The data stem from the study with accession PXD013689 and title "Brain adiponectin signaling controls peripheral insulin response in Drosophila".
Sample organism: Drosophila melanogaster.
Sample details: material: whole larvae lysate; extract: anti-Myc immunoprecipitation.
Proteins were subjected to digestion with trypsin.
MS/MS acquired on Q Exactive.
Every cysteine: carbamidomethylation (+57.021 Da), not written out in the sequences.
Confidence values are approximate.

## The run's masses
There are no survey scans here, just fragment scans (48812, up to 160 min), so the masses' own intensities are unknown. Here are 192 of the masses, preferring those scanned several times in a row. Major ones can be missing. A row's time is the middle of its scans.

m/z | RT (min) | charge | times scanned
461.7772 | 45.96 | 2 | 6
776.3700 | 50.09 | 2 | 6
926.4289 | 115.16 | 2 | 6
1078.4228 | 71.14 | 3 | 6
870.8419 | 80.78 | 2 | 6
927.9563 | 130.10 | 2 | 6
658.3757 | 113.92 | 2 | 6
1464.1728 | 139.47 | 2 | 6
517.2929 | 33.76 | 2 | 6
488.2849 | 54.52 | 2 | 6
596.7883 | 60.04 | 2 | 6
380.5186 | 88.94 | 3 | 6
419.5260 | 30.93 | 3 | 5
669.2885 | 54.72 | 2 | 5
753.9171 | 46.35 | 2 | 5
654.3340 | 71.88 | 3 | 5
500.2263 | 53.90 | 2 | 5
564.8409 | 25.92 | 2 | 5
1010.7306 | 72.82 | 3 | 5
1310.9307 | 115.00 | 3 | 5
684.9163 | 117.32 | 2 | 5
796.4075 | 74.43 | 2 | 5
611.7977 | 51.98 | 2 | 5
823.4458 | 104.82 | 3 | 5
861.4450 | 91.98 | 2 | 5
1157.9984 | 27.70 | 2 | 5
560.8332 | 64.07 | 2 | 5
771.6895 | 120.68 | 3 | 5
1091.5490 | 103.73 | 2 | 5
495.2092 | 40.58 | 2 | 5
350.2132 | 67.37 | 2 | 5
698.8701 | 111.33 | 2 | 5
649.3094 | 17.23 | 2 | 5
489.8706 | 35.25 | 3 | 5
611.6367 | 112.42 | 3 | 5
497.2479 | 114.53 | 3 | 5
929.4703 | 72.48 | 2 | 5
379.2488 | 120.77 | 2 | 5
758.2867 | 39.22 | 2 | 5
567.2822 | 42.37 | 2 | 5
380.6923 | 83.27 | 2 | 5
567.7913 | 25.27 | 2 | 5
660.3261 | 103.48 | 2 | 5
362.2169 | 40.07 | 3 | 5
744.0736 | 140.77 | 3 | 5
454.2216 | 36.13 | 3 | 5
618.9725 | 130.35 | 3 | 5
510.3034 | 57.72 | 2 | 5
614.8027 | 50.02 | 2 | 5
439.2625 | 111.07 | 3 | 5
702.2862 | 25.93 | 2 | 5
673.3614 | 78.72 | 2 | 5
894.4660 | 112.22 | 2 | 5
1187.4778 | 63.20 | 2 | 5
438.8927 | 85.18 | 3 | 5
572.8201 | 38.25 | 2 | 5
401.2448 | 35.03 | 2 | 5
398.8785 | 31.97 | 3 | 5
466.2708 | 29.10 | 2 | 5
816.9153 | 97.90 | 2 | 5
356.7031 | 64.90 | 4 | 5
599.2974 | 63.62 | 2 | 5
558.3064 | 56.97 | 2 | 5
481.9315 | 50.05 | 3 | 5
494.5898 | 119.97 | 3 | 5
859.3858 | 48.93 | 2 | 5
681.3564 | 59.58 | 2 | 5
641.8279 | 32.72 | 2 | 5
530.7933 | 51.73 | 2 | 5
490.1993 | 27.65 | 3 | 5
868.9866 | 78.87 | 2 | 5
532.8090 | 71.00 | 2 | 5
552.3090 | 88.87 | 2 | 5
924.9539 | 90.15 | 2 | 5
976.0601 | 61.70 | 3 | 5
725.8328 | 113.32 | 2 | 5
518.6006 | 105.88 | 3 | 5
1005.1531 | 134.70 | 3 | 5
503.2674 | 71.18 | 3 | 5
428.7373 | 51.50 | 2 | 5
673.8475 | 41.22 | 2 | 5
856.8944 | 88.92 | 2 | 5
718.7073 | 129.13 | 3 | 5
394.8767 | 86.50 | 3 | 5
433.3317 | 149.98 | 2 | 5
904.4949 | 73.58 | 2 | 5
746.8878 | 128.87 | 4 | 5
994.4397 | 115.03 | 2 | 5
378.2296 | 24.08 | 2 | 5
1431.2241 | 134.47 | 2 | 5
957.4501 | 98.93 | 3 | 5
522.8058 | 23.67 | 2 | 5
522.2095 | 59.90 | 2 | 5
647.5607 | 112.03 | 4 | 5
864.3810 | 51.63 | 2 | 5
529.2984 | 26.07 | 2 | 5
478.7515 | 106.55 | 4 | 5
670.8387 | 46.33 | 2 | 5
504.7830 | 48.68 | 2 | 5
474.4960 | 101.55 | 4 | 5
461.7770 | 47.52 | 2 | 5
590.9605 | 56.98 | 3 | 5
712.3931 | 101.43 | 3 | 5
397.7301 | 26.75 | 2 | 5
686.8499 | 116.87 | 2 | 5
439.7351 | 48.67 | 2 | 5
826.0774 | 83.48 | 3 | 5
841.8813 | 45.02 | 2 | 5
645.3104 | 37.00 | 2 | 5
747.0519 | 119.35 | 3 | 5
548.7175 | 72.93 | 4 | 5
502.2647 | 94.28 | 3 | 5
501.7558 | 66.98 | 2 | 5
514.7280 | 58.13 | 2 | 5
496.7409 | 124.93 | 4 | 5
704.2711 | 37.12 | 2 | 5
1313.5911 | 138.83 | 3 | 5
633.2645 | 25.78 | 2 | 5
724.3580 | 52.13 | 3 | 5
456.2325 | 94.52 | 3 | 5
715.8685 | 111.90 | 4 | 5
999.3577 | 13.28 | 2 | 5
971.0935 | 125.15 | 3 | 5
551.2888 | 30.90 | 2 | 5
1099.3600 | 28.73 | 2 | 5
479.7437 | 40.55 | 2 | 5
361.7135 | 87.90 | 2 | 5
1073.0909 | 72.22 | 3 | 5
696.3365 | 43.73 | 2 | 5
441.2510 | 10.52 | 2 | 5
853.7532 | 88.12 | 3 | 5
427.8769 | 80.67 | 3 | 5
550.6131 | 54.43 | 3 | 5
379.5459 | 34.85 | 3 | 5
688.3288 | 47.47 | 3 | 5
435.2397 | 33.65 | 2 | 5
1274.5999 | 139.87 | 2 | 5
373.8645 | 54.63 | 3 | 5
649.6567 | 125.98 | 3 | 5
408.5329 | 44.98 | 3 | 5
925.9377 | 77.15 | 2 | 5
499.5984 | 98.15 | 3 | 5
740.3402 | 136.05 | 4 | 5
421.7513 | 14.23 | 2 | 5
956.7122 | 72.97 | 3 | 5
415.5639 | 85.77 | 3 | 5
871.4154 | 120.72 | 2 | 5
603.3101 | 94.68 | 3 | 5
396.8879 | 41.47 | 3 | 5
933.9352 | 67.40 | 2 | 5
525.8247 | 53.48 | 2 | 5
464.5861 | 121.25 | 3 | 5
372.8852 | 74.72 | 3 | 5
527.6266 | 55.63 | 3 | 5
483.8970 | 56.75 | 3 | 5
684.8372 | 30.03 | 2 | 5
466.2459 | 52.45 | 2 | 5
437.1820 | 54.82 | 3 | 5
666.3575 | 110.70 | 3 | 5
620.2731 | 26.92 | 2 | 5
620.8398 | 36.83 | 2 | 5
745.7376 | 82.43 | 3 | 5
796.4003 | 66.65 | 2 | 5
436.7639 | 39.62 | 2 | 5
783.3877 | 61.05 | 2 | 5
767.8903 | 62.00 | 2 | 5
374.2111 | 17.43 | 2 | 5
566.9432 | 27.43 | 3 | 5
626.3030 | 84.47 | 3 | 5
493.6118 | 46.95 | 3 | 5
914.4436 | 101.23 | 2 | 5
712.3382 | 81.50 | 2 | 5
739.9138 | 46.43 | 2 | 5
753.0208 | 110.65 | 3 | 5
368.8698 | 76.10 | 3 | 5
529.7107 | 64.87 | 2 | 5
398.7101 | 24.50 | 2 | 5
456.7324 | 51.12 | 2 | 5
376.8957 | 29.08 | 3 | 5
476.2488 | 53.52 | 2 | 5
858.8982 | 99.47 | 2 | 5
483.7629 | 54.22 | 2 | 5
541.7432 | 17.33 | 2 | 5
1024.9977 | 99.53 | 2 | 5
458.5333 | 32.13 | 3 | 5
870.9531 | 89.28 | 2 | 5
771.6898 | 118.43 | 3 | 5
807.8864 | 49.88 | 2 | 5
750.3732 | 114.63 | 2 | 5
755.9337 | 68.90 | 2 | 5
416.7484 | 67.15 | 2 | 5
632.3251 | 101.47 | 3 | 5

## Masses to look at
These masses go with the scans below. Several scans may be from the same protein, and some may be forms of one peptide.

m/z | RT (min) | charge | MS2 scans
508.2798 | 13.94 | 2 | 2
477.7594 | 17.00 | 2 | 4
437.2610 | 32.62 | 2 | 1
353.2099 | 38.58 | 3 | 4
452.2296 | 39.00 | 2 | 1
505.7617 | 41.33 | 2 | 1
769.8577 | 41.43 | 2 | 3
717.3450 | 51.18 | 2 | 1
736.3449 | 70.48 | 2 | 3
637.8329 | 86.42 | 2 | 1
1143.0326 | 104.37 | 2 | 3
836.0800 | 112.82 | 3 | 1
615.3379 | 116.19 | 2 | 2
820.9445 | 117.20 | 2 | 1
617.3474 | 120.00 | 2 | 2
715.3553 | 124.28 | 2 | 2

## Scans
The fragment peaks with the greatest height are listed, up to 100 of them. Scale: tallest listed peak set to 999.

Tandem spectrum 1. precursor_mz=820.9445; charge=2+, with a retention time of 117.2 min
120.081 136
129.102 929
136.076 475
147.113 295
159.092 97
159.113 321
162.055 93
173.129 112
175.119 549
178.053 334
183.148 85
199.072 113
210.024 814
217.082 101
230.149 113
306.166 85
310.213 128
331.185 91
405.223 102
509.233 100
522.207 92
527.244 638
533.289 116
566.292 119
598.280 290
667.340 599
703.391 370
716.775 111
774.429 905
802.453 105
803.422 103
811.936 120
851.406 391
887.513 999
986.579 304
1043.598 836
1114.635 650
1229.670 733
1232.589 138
Best candidate: [-17.0265]-QATKDAGVIAGLQVMR, confident, 99%
From: Endoplasmic reticulum chaperone BiP (Hsc70-3, P29844)
Matched peaks:
175.119 y1
230.149 int(TK)
405.223 y3
509.233 b5-H2O
527.244 b5
533.289 y4
598.280 b6
703.391 y6
774.429 y7
811.936 precursor-H2O++
887.513 y8
986.579 y9
1043.598 y10
1114.635 y11
1229.670 y12

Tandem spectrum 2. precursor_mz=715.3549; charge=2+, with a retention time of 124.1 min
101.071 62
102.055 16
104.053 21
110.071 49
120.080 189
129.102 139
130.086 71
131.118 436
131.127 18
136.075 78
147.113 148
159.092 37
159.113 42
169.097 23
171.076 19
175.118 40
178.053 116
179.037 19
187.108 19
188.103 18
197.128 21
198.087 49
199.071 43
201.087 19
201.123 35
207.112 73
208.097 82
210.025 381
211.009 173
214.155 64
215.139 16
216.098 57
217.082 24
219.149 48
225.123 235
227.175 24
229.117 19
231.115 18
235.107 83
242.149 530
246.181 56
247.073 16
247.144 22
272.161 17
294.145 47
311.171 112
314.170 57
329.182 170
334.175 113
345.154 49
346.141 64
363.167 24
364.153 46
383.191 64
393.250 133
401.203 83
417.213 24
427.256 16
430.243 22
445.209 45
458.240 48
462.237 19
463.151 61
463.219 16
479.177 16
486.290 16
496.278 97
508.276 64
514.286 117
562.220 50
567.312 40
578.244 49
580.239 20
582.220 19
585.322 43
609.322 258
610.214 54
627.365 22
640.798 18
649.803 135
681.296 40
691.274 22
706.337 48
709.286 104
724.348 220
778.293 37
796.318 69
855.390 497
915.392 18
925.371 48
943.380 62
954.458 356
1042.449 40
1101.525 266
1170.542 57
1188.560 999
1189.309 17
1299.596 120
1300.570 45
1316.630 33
Best candidate: IQSFVMDTDFVK, confident, 99%
From: Trifunctional enzyme subunit alpha, mitochondrial (Mtpalpha, Q9V397)
Matched peaks:
101.071 imm. Q
104.053 imm. M
120.080 imm. F
129.102 y1-H2O
130.086 y1-NH3
147.113 y1
188.103 int(QS-CO)
198.087 int(QS-H2O)
199.071 int(DT-H2O)
207.112 int(SF-CO)
214.155 a2
216.098 int(QS)
217.082 int(DT)
219.149 int(FV-CO)
225.123 b2-NH3
231.115 int(VM)
235.107 int(SF)
242.149 b2
246.181 y2
247.073 int(MD)
247.144 int(FV)
311.171 b3-H2O
329.182 b3
334.175 int(SFV)
345.154 int(QSF-H2O)
346.141 int(VMD)
363.167 int(QSF)
364.153 int(TDF)
393.250 y3
458.240 b4-H2O
462.237 int(QSFV)
463.151 int(MDTD)
463.219 int(TDFV)
479.177 int(DTDF)
508.276 y4
609.322 y5
649.803 y11-H2O++
724.348 y6
855.390 y7
954.458 y8
1101.525 y9
1170.542 y10-H2O
1188.560 y10
1299.596 y11-NH3

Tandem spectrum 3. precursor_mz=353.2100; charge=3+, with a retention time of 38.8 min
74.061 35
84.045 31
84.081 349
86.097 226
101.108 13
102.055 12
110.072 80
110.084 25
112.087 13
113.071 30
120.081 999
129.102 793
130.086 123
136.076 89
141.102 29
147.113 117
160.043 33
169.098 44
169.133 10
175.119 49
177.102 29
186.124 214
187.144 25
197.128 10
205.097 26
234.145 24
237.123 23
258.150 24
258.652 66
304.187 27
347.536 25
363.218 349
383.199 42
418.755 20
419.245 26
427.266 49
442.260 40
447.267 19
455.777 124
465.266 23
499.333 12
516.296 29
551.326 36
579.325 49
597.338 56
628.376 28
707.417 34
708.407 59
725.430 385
Best candidate: FGKPERPVK, confident, 99%
From: Trifunctional enzyme subunit alpha, mitochondrial (Mtpalpha, Q9V397)
Matched peaks:
74.061 y1++
84.045 imm. E-H2O
84.081 imm. K-NH3
101.108 imm. K
102.055 imm. E
112.087 imm. R-NH3
120.081 imm. F
129.102 y1-H2O
130.086 y1-NH3
147.113 y1
169.133 int(PV-CO)
177.102 a2
186.124 int(GK)
197.128 int(PV)
205.097 b2
304.187 y8+++
347.536 precursor-NH3+++
363.218 y6++
418.755 y7-NH3++
427.266 y7++
447.267 y8-NH3++
455.777 y8++
499.333 y4
579.325 int(PERPV)
628.376 y5
707.417 y6-H2O
708.407 y6-NH3
725.430 y6

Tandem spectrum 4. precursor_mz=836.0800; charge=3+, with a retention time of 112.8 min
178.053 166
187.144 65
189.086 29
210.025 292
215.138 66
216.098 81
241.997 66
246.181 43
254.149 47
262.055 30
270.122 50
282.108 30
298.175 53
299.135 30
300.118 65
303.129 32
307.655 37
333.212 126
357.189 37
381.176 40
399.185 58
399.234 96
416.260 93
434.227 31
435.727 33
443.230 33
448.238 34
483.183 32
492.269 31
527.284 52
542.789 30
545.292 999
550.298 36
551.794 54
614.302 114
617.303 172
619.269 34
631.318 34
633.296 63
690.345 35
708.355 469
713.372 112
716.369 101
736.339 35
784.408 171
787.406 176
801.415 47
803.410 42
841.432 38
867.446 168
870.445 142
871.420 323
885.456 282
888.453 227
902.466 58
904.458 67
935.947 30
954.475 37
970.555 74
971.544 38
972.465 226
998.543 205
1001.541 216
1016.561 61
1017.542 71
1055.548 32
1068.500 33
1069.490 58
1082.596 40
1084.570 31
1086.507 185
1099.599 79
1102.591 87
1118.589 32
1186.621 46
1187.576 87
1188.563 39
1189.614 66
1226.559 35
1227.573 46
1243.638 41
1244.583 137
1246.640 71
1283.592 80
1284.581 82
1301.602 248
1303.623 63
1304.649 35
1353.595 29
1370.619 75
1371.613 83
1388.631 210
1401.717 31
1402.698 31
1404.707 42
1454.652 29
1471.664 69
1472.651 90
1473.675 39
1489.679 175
Best candidate: no peptide assigned

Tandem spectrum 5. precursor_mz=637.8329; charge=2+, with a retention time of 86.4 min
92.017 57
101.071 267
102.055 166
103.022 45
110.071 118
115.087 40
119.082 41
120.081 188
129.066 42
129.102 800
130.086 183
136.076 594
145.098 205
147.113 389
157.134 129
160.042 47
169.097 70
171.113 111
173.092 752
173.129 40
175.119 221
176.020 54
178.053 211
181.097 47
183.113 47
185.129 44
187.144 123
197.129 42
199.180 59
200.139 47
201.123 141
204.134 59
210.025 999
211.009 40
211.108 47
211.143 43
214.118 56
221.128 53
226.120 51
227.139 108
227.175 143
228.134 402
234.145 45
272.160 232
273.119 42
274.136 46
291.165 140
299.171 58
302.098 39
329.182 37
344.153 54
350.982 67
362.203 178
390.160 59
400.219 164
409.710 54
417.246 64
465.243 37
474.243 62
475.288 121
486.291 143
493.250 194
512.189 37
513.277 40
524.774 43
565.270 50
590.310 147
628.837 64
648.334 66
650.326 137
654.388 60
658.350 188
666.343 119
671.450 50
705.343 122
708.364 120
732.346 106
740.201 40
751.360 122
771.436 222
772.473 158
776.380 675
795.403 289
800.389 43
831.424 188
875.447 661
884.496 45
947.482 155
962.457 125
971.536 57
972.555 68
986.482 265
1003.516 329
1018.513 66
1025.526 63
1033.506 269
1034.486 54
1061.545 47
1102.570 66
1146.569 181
Best candidate: TAVQVAN[+0.9840]DLASGK, confident, 99%
From: Trifunctional enzyme subunit alpha, mitochondrial (Mtpalpha, Q9V397)
Matched peaks:
101.071 imm. Q
129.102 y1-H2O
130.086 y1-NH3
145.098 a2
147.113 y1
173.092 b2
204.134 y2
272.160 b3
274.136 y3-NH3
291.165 y3
299.171 int(AVQ)
302.098 int(AN[+0.9840]D)
329.182 int(LASG)
362.203 y4
400.219 b4
475.288 y5
493.250 y10-H2O++
590.310 y6
628.837 precursor-H2O++
705.343 y7
776.380 y8
800.389 b8
875.447 y9
986.482 y10-NH3
1003.516 y10
1102.570 y11

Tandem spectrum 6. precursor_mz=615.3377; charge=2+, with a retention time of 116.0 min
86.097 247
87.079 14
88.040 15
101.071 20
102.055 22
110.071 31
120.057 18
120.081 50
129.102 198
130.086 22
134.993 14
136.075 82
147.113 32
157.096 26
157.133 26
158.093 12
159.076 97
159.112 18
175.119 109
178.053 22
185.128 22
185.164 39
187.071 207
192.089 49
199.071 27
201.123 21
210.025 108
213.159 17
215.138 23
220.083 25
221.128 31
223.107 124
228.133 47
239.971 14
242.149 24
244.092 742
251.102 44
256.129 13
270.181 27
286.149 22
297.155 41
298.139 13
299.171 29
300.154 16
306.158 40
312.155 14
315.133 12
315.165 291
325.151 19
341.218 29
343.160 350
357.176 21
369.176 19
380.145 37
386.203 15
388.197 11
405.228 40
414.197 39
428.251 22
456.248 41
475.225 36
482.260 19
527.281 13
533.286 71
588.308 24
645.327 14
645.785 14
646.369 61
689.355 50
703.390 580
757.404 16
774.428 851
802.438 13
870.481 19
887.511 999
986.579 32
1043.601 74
Relative to scan 1, the neutral mass is about 411.21 Da lighter. The peaks in common include scan 1's y1, y3, y4, y6, y7, y8, y9 and y10. Moved by the same mass: scan 1's b6 to 187.071 (b2 here).
Best candidate: DAGVIAGLQVMR, confident, 99%
From: Endoplasmic reticulum chaperone BiP (Hsc70-3, P29844)
Matched peaks:
86.097 imm. L/I
88.040 a1
101.071 imm. Q
129.102 int(GV-CO)
157.096 int(GV)
157.133 int(IA-CO)
158.093 y1-NH3
159.076 a2
175.119 y1
185.128 int(IA)
185.164 int(VI-CO)
187.071 b2
213.159 int(VI)
228.133 int(QV)
242.149 int(LQ)
244.092 b3
270.181 int(GVI)
299.171 int(GLQ)
306.158 y2
315.165 a4
325.151 b4-H2O
341.218 int(LQV)
343.160 b4
388.197 y3-NH3
405.228 y3
428.251 a5
456.248 b5
527.281 b6
533.286 y4
646.369 y5
703.390 y6
757.404 y7-NH3
774.428 y7
870.481 y8-NH3
887.511 y8
986.579 y9
1043.601 y10

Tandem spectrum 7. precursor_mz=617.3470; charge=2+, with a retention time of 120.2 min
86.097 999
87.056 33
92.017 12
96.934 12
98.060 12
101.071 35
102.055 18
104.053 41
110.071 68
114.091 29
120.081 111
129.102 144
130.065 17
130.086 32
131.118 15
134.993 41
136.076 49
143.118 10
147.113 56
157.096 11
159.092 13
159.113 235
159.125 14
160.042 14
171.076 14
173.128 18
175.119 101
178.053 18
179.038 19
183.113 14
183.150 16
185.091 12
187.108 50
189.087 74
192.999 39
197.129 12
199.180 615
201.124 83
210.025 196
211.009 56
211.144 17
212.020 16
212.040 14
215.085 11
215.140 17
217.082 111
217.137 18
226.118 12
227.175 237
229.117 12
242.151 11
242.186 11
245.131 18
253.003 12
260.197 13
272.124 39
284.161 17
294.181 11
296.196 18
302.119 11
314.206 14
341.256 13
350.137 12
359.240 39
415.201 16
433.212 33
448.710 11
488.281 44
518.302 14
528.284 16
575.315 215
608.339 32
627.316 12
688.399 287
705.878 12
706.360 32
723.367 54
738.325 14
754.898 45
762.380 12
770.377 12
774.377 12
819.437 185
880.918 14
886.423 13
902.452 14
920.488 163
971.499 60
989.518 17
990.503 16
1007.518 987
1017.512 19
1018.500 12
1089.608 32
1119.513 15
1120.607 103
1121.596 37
Best candidate: ILSTMLSEAIR, confident, 99%
From: Trifunctional enzyme subunit alpha, mitochondrial (Mtpalpha, Q9V397)
Matched peaks:
86.097 imm. L/I
102.055 imm. E
104.053 imm. M
171.076 int(ST-H2O)
173.128 int(LS-CO)
175.119 y1
183.113 int(LS-H2O)
189.087 int(ST)
199.180 a2
201.124 int(LS)
217.082 int(SE)
217.137 int(ML-CO)
227.175 b2
245.131 int(ML)
296.196 b3-H2O
314.206 b3
359.240 y3
433.212 int(LSTM)
488.281 y4
528.284 b5-H2O
575.315 y5
608.339 precursor-H2O++
688.399 y6
819.437 y7
920.488 y8
989.518 y9-H2O
1007.518 y9
1120.607 y10

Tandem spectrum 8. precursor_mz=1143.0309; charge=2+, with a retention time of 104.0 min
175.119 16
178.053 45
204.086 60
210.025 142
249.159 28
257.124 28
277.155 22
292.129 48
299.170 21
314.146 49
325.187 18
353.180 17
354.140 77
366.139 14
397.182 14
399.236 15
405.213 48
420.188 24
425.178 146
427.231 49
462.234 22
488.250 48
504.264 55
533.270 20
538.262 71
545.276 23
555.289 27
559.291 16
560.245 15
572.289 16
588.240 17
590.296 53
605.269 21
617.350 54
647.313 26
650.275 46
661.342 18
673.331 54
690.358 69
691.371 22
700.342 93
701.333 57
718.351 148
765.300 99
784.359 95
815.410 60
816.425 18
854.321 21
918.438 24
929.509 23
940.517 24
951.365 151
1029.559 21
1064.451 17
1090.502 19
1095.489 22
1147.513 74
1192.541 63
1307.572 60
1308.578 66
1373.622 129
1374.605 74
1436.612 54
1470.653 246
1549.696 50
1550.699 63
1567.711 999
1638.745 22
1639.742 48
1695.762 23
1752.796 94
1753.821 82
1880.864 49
Best candidate: LYQGAGGAPPPEGGDDADLKDEL, confident, 99%
From: Endoplasmic reticulum chaperone BiP (Hsc70-3, P29844)
Matched peaks:
249.159 a2
257.124 int(QGA)
277.155 b2
292.129 int(YQ)
314.146 int(QGAG)
405.213 b3
420.188 int(YQGA)
462.234 b4
504.264 y4
533.270 b5
572.289 b6-H2O
590.296 b6
617.350 y5
647.313 b7
690.358 a8
700.342 b8-H2O
701.333 b8-NH3
718.351 b8
784.359 y15++
815.410 b9
918.438 y8
1090.502 y10
1147.513 y11
1373.622 y13
1470.653 y14
1549.696 y15-H2O
1550.699 y15-NH3
1567.711 y15
1638.745 y16
1695.762 y17
1752.796 y18
1880.864 y20

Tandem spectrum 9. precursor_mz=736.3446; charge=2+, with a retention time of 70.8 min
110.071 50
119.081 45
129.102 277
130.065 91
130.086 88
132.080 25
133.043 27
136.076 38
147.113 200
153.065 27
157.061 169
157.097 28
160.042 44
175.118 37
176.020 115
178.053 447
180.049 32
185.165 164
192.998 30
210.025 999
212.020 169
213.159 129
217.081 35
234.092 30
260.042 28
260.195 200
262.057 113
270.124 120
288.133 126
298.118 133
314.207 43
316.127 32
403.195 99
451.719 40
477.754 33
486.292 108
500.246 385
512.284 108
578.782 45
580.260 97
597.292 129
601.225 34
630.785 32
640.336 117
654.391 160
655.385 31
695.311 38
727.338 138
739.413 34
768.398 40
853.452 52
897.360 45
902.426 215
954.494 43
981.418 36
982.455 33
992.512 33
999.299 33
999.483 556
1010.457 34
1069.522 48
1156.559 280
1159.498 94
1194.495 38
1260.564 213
Best candidate: EWSDTNVQHDIK, confident, 99%
From: Endoplasmic reticulum chaperone BiP (Hsc70-3, P29844)
Matched peaks:
110.071 imm. H
129.102 y1-H2O
130.086 y1-NH3
147.113 y1
260.195 y2
288.133 a2
298.118 b2-H2O
316.127 b2
477.754 y8++
512.284 y4
578.782 y10++
601.225 b5-H2O
640.336 y5
727.338 precursor-H2O++
739.413 y6
853.452 y7
954.494 y8
1069.522 y9
1156.559 y10
1194.495 b10-H2O
Apparently also in the isolation window: VITCPPHMAYGAR, charge 2, m/z 736.86; its peaks: y1 175.118, b2 213.159, b3 314.207, y8 902.426, y9 999.483, y11 1260.564

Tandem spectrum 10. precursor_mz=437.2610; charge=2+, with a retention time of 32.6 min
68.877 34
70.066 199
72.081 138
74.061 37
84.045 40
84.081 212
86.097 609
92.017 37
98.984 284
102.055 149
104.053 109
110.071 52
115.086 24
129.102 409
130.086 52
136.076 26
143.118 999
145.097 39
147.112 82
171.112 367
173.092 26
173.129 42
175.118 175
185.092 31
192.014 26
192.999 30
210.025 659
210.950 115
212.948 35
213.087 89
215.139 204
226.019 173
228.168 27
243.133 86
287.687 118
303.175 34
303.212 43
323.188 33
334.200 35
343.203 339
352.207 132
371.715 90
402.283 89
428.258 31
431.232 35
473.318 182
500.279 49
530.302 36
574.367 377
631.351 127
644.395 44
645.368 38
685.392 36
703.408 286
Best candidate: GLETAVKR, confident, 99%
From: Trifunctional enzyme subunit alpha, mitochondrial (Mtpalpha, Q9V397)
Matched peaks:
72.081 imm. V
74.061 imm. T
84.045 imm. E-H2O
84.081 imm. K-NH3
86.097 imm. L/I
102.055 imm. E
143.118 a2
145.097 int(TA-CO)
171.112 b2
173.092 int(TA)
175.118 y1
215.139 int(LE-CO)
228.168 int(VK)
243.133 int(LE)
287.687 y5++
303.212 y2
343.203 y6-H2O++
352.207 y6++
402.283 y3
428.258 precursor-H2O++
473.318 y4
574.367 y5
685.392 y6-H2O
703.408 y6

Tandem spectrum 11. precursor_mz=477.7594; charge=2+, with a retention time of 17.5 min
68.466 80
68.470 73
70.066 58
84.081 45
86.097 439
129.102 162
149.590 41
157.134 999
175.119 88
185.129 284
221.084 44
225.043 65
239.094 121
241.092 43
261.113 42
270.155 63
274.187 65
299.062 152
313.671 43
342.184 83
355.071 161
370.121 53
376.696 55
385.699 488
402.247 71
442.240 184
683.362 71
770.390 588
Best candidate: ALSGSHQVR, confident, 99%
From: Endoplasmic reticulum chaperone BiP (Hsc70-3, P29844)
Matched peaks:
86.097 imm. L/I
157.134 a2
175.119 y1
185.129 b2
270.155 y4++
274.187 y2
313.671 y5++
342.184 y6++
376.696 y7-H2O++
385.699 y7++
402.247 y3
442.240 y8++
683.362 y6
770.390 y7

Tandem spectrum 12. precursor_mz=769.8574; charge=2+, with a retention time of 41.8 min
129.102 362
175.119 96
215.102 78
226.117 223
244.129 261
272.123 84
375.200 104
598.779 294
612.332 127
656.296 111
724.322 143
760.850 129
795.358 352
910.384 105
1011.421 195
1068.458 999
Best candidate: AGVDKGTDAGYEAER, confident, 99%
From: Trifunctional enzyme subunit alpha, mitochondrial (Mtpalpha, Q9V397)
Matched peaks:
175.119 y1
215.102 int(VD)
244.129 int(DK)
272.123 int(GVD)
375.200 y3
598.779 y11++
656.296 y12++
724.322 y6
760.850 precursor-H2O++
795.358 y7
910.384 y8
1011.421 y9
1068.458 y10

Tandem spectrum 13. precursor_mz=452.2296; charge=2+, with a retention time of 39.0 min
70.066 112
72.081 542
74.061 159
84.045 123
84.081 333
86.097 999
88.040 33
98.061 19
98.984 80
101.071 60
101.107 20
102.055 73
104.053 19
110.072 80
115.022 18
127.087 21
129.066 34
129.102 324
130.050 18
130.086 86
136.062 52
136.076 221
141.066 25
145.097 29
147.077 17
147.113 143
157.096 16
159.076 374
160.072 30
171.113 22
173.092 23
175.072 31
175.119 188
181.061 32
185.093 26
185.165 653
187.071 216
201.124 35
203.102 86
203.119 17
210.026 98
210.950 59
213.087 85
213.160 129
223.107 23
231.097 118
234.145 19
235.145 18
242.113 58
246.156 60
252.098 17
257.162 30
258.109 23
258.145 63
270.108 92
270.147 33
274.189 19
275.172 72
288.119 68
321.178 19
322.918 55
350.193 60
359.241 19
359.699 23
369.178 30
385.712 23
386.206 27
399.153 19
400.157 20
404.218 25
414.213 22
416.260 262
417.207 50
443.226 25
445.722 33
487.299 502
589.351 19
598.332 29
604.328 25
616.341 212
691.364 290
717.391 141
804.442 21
Best candidate: DATEAGLAR, confident, 99%
From: Trifunctional enzyme subunit alpha, mitochondrial (Mtpalpha, Q9V397)
Matched peaks:
74.061 imm. T
84.045 imm. E-H2O
86.097 imm. L/I
88.040 a1
102.055 imm. E
159.076 a2
175.119 y1
187.071 b2
246.156 y2
258.109 int(EAG)
270.108 b3-H2O
288.119 b3
350.193 y7-H2O++
359.241 y3
385.712 y8-H2O++
386.206 y8-NH3++
399.153 b4-H2O
416.260 y4
443.226 precursor-H2O++
487.299 y5
598.332 y6-H2O
616.341 y6
717.391 y7

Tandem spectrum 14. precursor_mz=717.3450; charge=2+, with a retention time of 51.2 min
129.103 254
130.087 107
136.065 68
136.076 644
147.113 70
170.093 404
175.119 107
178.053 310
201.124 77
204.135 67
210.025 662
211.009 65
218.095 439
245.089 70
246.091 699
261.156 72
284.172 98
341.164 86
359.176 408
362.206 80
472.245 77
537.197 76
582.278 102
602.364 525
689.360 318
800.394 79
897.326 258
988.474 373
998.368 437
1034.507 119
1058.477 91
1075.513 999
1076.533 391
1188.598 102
Best candidate: NMISGNQGGGGVTGGK, confident, 99%
From: FI03862p (CG4806-RA, B5RJM2)
Matched peaks:
129.103 y1-H2O
130.087 y1-NH3
147.113 y1
201.124 int(IS)
204.135 y2
218.095 a2
246.091 b2
261.156 y3
341.164 b3-H2O
359.176 b3
362.206 y4
689.360 y9
800.394 y10-NH3
988.474 y12
1075.513 y13
1188.598 y14

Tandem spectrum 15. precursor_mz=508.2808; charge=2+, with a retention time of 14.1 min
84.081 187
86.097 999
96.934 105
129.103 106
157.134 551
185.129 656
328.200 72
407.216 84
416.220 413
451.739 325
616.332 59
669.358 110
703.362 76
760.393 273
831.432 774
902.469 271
Best candidate: IAAGSSRPEK, confident, 99%
From: Trifunctional enzyme subunit alpha, mitochondrial (Mtpalpha, Q9V397)
Matched peaks:
84.081 imm. K-NH3
86.097 imm. L/I
129.103 y1-H2O
157.134 a2
185.129 b2
407.216 y8-H2O++
416.220 y8++
451.739 y9++
760.393 y7
831.432 y8
902.469 y9

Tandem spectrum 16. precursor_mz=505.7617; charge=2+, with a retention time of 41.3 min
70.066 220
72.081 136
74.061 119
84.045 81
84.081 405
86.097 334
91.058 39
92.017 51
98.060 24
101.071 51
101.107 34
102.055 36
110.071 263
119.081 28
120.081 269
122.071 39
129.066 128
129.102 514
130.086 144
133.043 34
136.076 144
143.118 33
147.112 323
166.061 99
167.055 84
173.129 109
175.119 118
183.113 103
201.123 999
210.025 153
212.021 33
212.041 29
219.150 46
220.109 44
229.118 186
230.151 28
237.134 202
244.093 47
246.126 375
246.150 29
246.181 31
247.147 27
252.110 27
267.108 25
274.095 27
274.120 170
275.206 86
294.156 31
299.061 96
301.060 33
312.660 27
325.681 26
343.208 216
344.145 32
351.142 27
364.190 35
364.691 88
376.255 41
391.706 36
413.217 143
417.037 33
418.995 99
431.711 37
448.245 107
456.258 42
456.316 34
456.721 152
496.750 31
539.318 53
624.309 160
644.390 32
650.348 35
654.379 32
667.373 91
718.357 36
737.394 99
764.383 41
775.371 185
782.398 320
Best candidate: DLDQYTKK, confident, 99%
From: Trifunctional enzyme subunit alpha, mitochondrial (Mtpalpha, Q9V397)
Matched peaks:
74.061 imm. T
84.045 imm. Q-NH3
84.081 imm. K-NH3
86.097 imm. L/I
101.071 imm. Q
101.107 imm. K
129.102 y1-H2O
130.086 y1-NH3
136.076 imm. Y
147.112 y1
201.123 a2
229.118 b2
275.206 y2
325.681 y5-NH3++
344.145 b3
376.255 y3
391.706 y6++
448.245 y7++
496.750 precursor-H2O++
539.318 y4
650.348 y5-NH3
667.373 y5
764.383 y6-H2O
782.398 y6

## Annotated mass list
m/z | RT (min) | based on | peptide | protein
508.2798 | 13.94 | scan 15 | IAAGSSRPEK | Mtpalpha
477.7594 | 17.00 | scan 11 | ALSGSHQVR | Hsc70-3
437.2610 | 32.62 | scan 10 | GLETAVKR | Mtpalpha
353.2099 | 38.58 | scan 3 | FGKPERPVK | Mtpalpha
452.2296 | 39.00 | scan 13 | DATEAGLAR | Mtpalpha
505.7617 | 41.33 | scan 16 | DLDQYTKK | Mtpalpha
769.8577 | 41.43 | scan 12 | AGVDKGTDAGYEAER | Mtpalpha
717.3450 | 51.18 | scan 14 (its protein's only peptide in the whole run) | NMISGNQGGGGVTGGK | FI03862p (B5RJM2) (rests on one peptide)
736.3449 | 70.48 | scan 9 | EWSDTNVQHDIK | Hsc70-3
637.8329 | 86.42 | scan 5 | TAVQVAN[+0.9840]DLASGK | Mtpalpha
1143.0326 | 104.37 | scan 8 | LYQGAGGAPPPEGGDDADLKDEL | Hsc70-3
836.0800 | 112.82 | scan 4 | unknown | -
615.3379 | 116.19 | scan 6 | DAGVIAGLQVMR | Hsc70-3
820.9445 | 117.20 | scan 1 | [-17.0265]-QATKDAGVIAGLQVMR | Hsc70-3
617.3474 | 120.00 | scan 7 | ILSTMLSEAIR | Mtpalpha
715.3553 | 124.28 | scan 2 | IQSFVMDTDFVK | Mtpalpha

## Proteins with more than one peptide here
- Scans 1, 6, 8, 9 and 11: 5 peptides of Endoplasmic reticulum chaperone BiP (Hsc70-3, P29844). These scans cover residues 103-114, 182-197, 298-306 and 634-656 of its 656 residues.
- Scans 2, 3, 5, 7, 10, 12, 13, 15 and 16: 9 peptides of Trifunctional enzyme subunit alpha, mitochondrial (Mtpalpha, Q9V397). These scans cover residues 254-266, 280-291, 322-336, 366-374, 403-411, 419-426, 496-505, 562-572 and 582-589 of its 783 residues.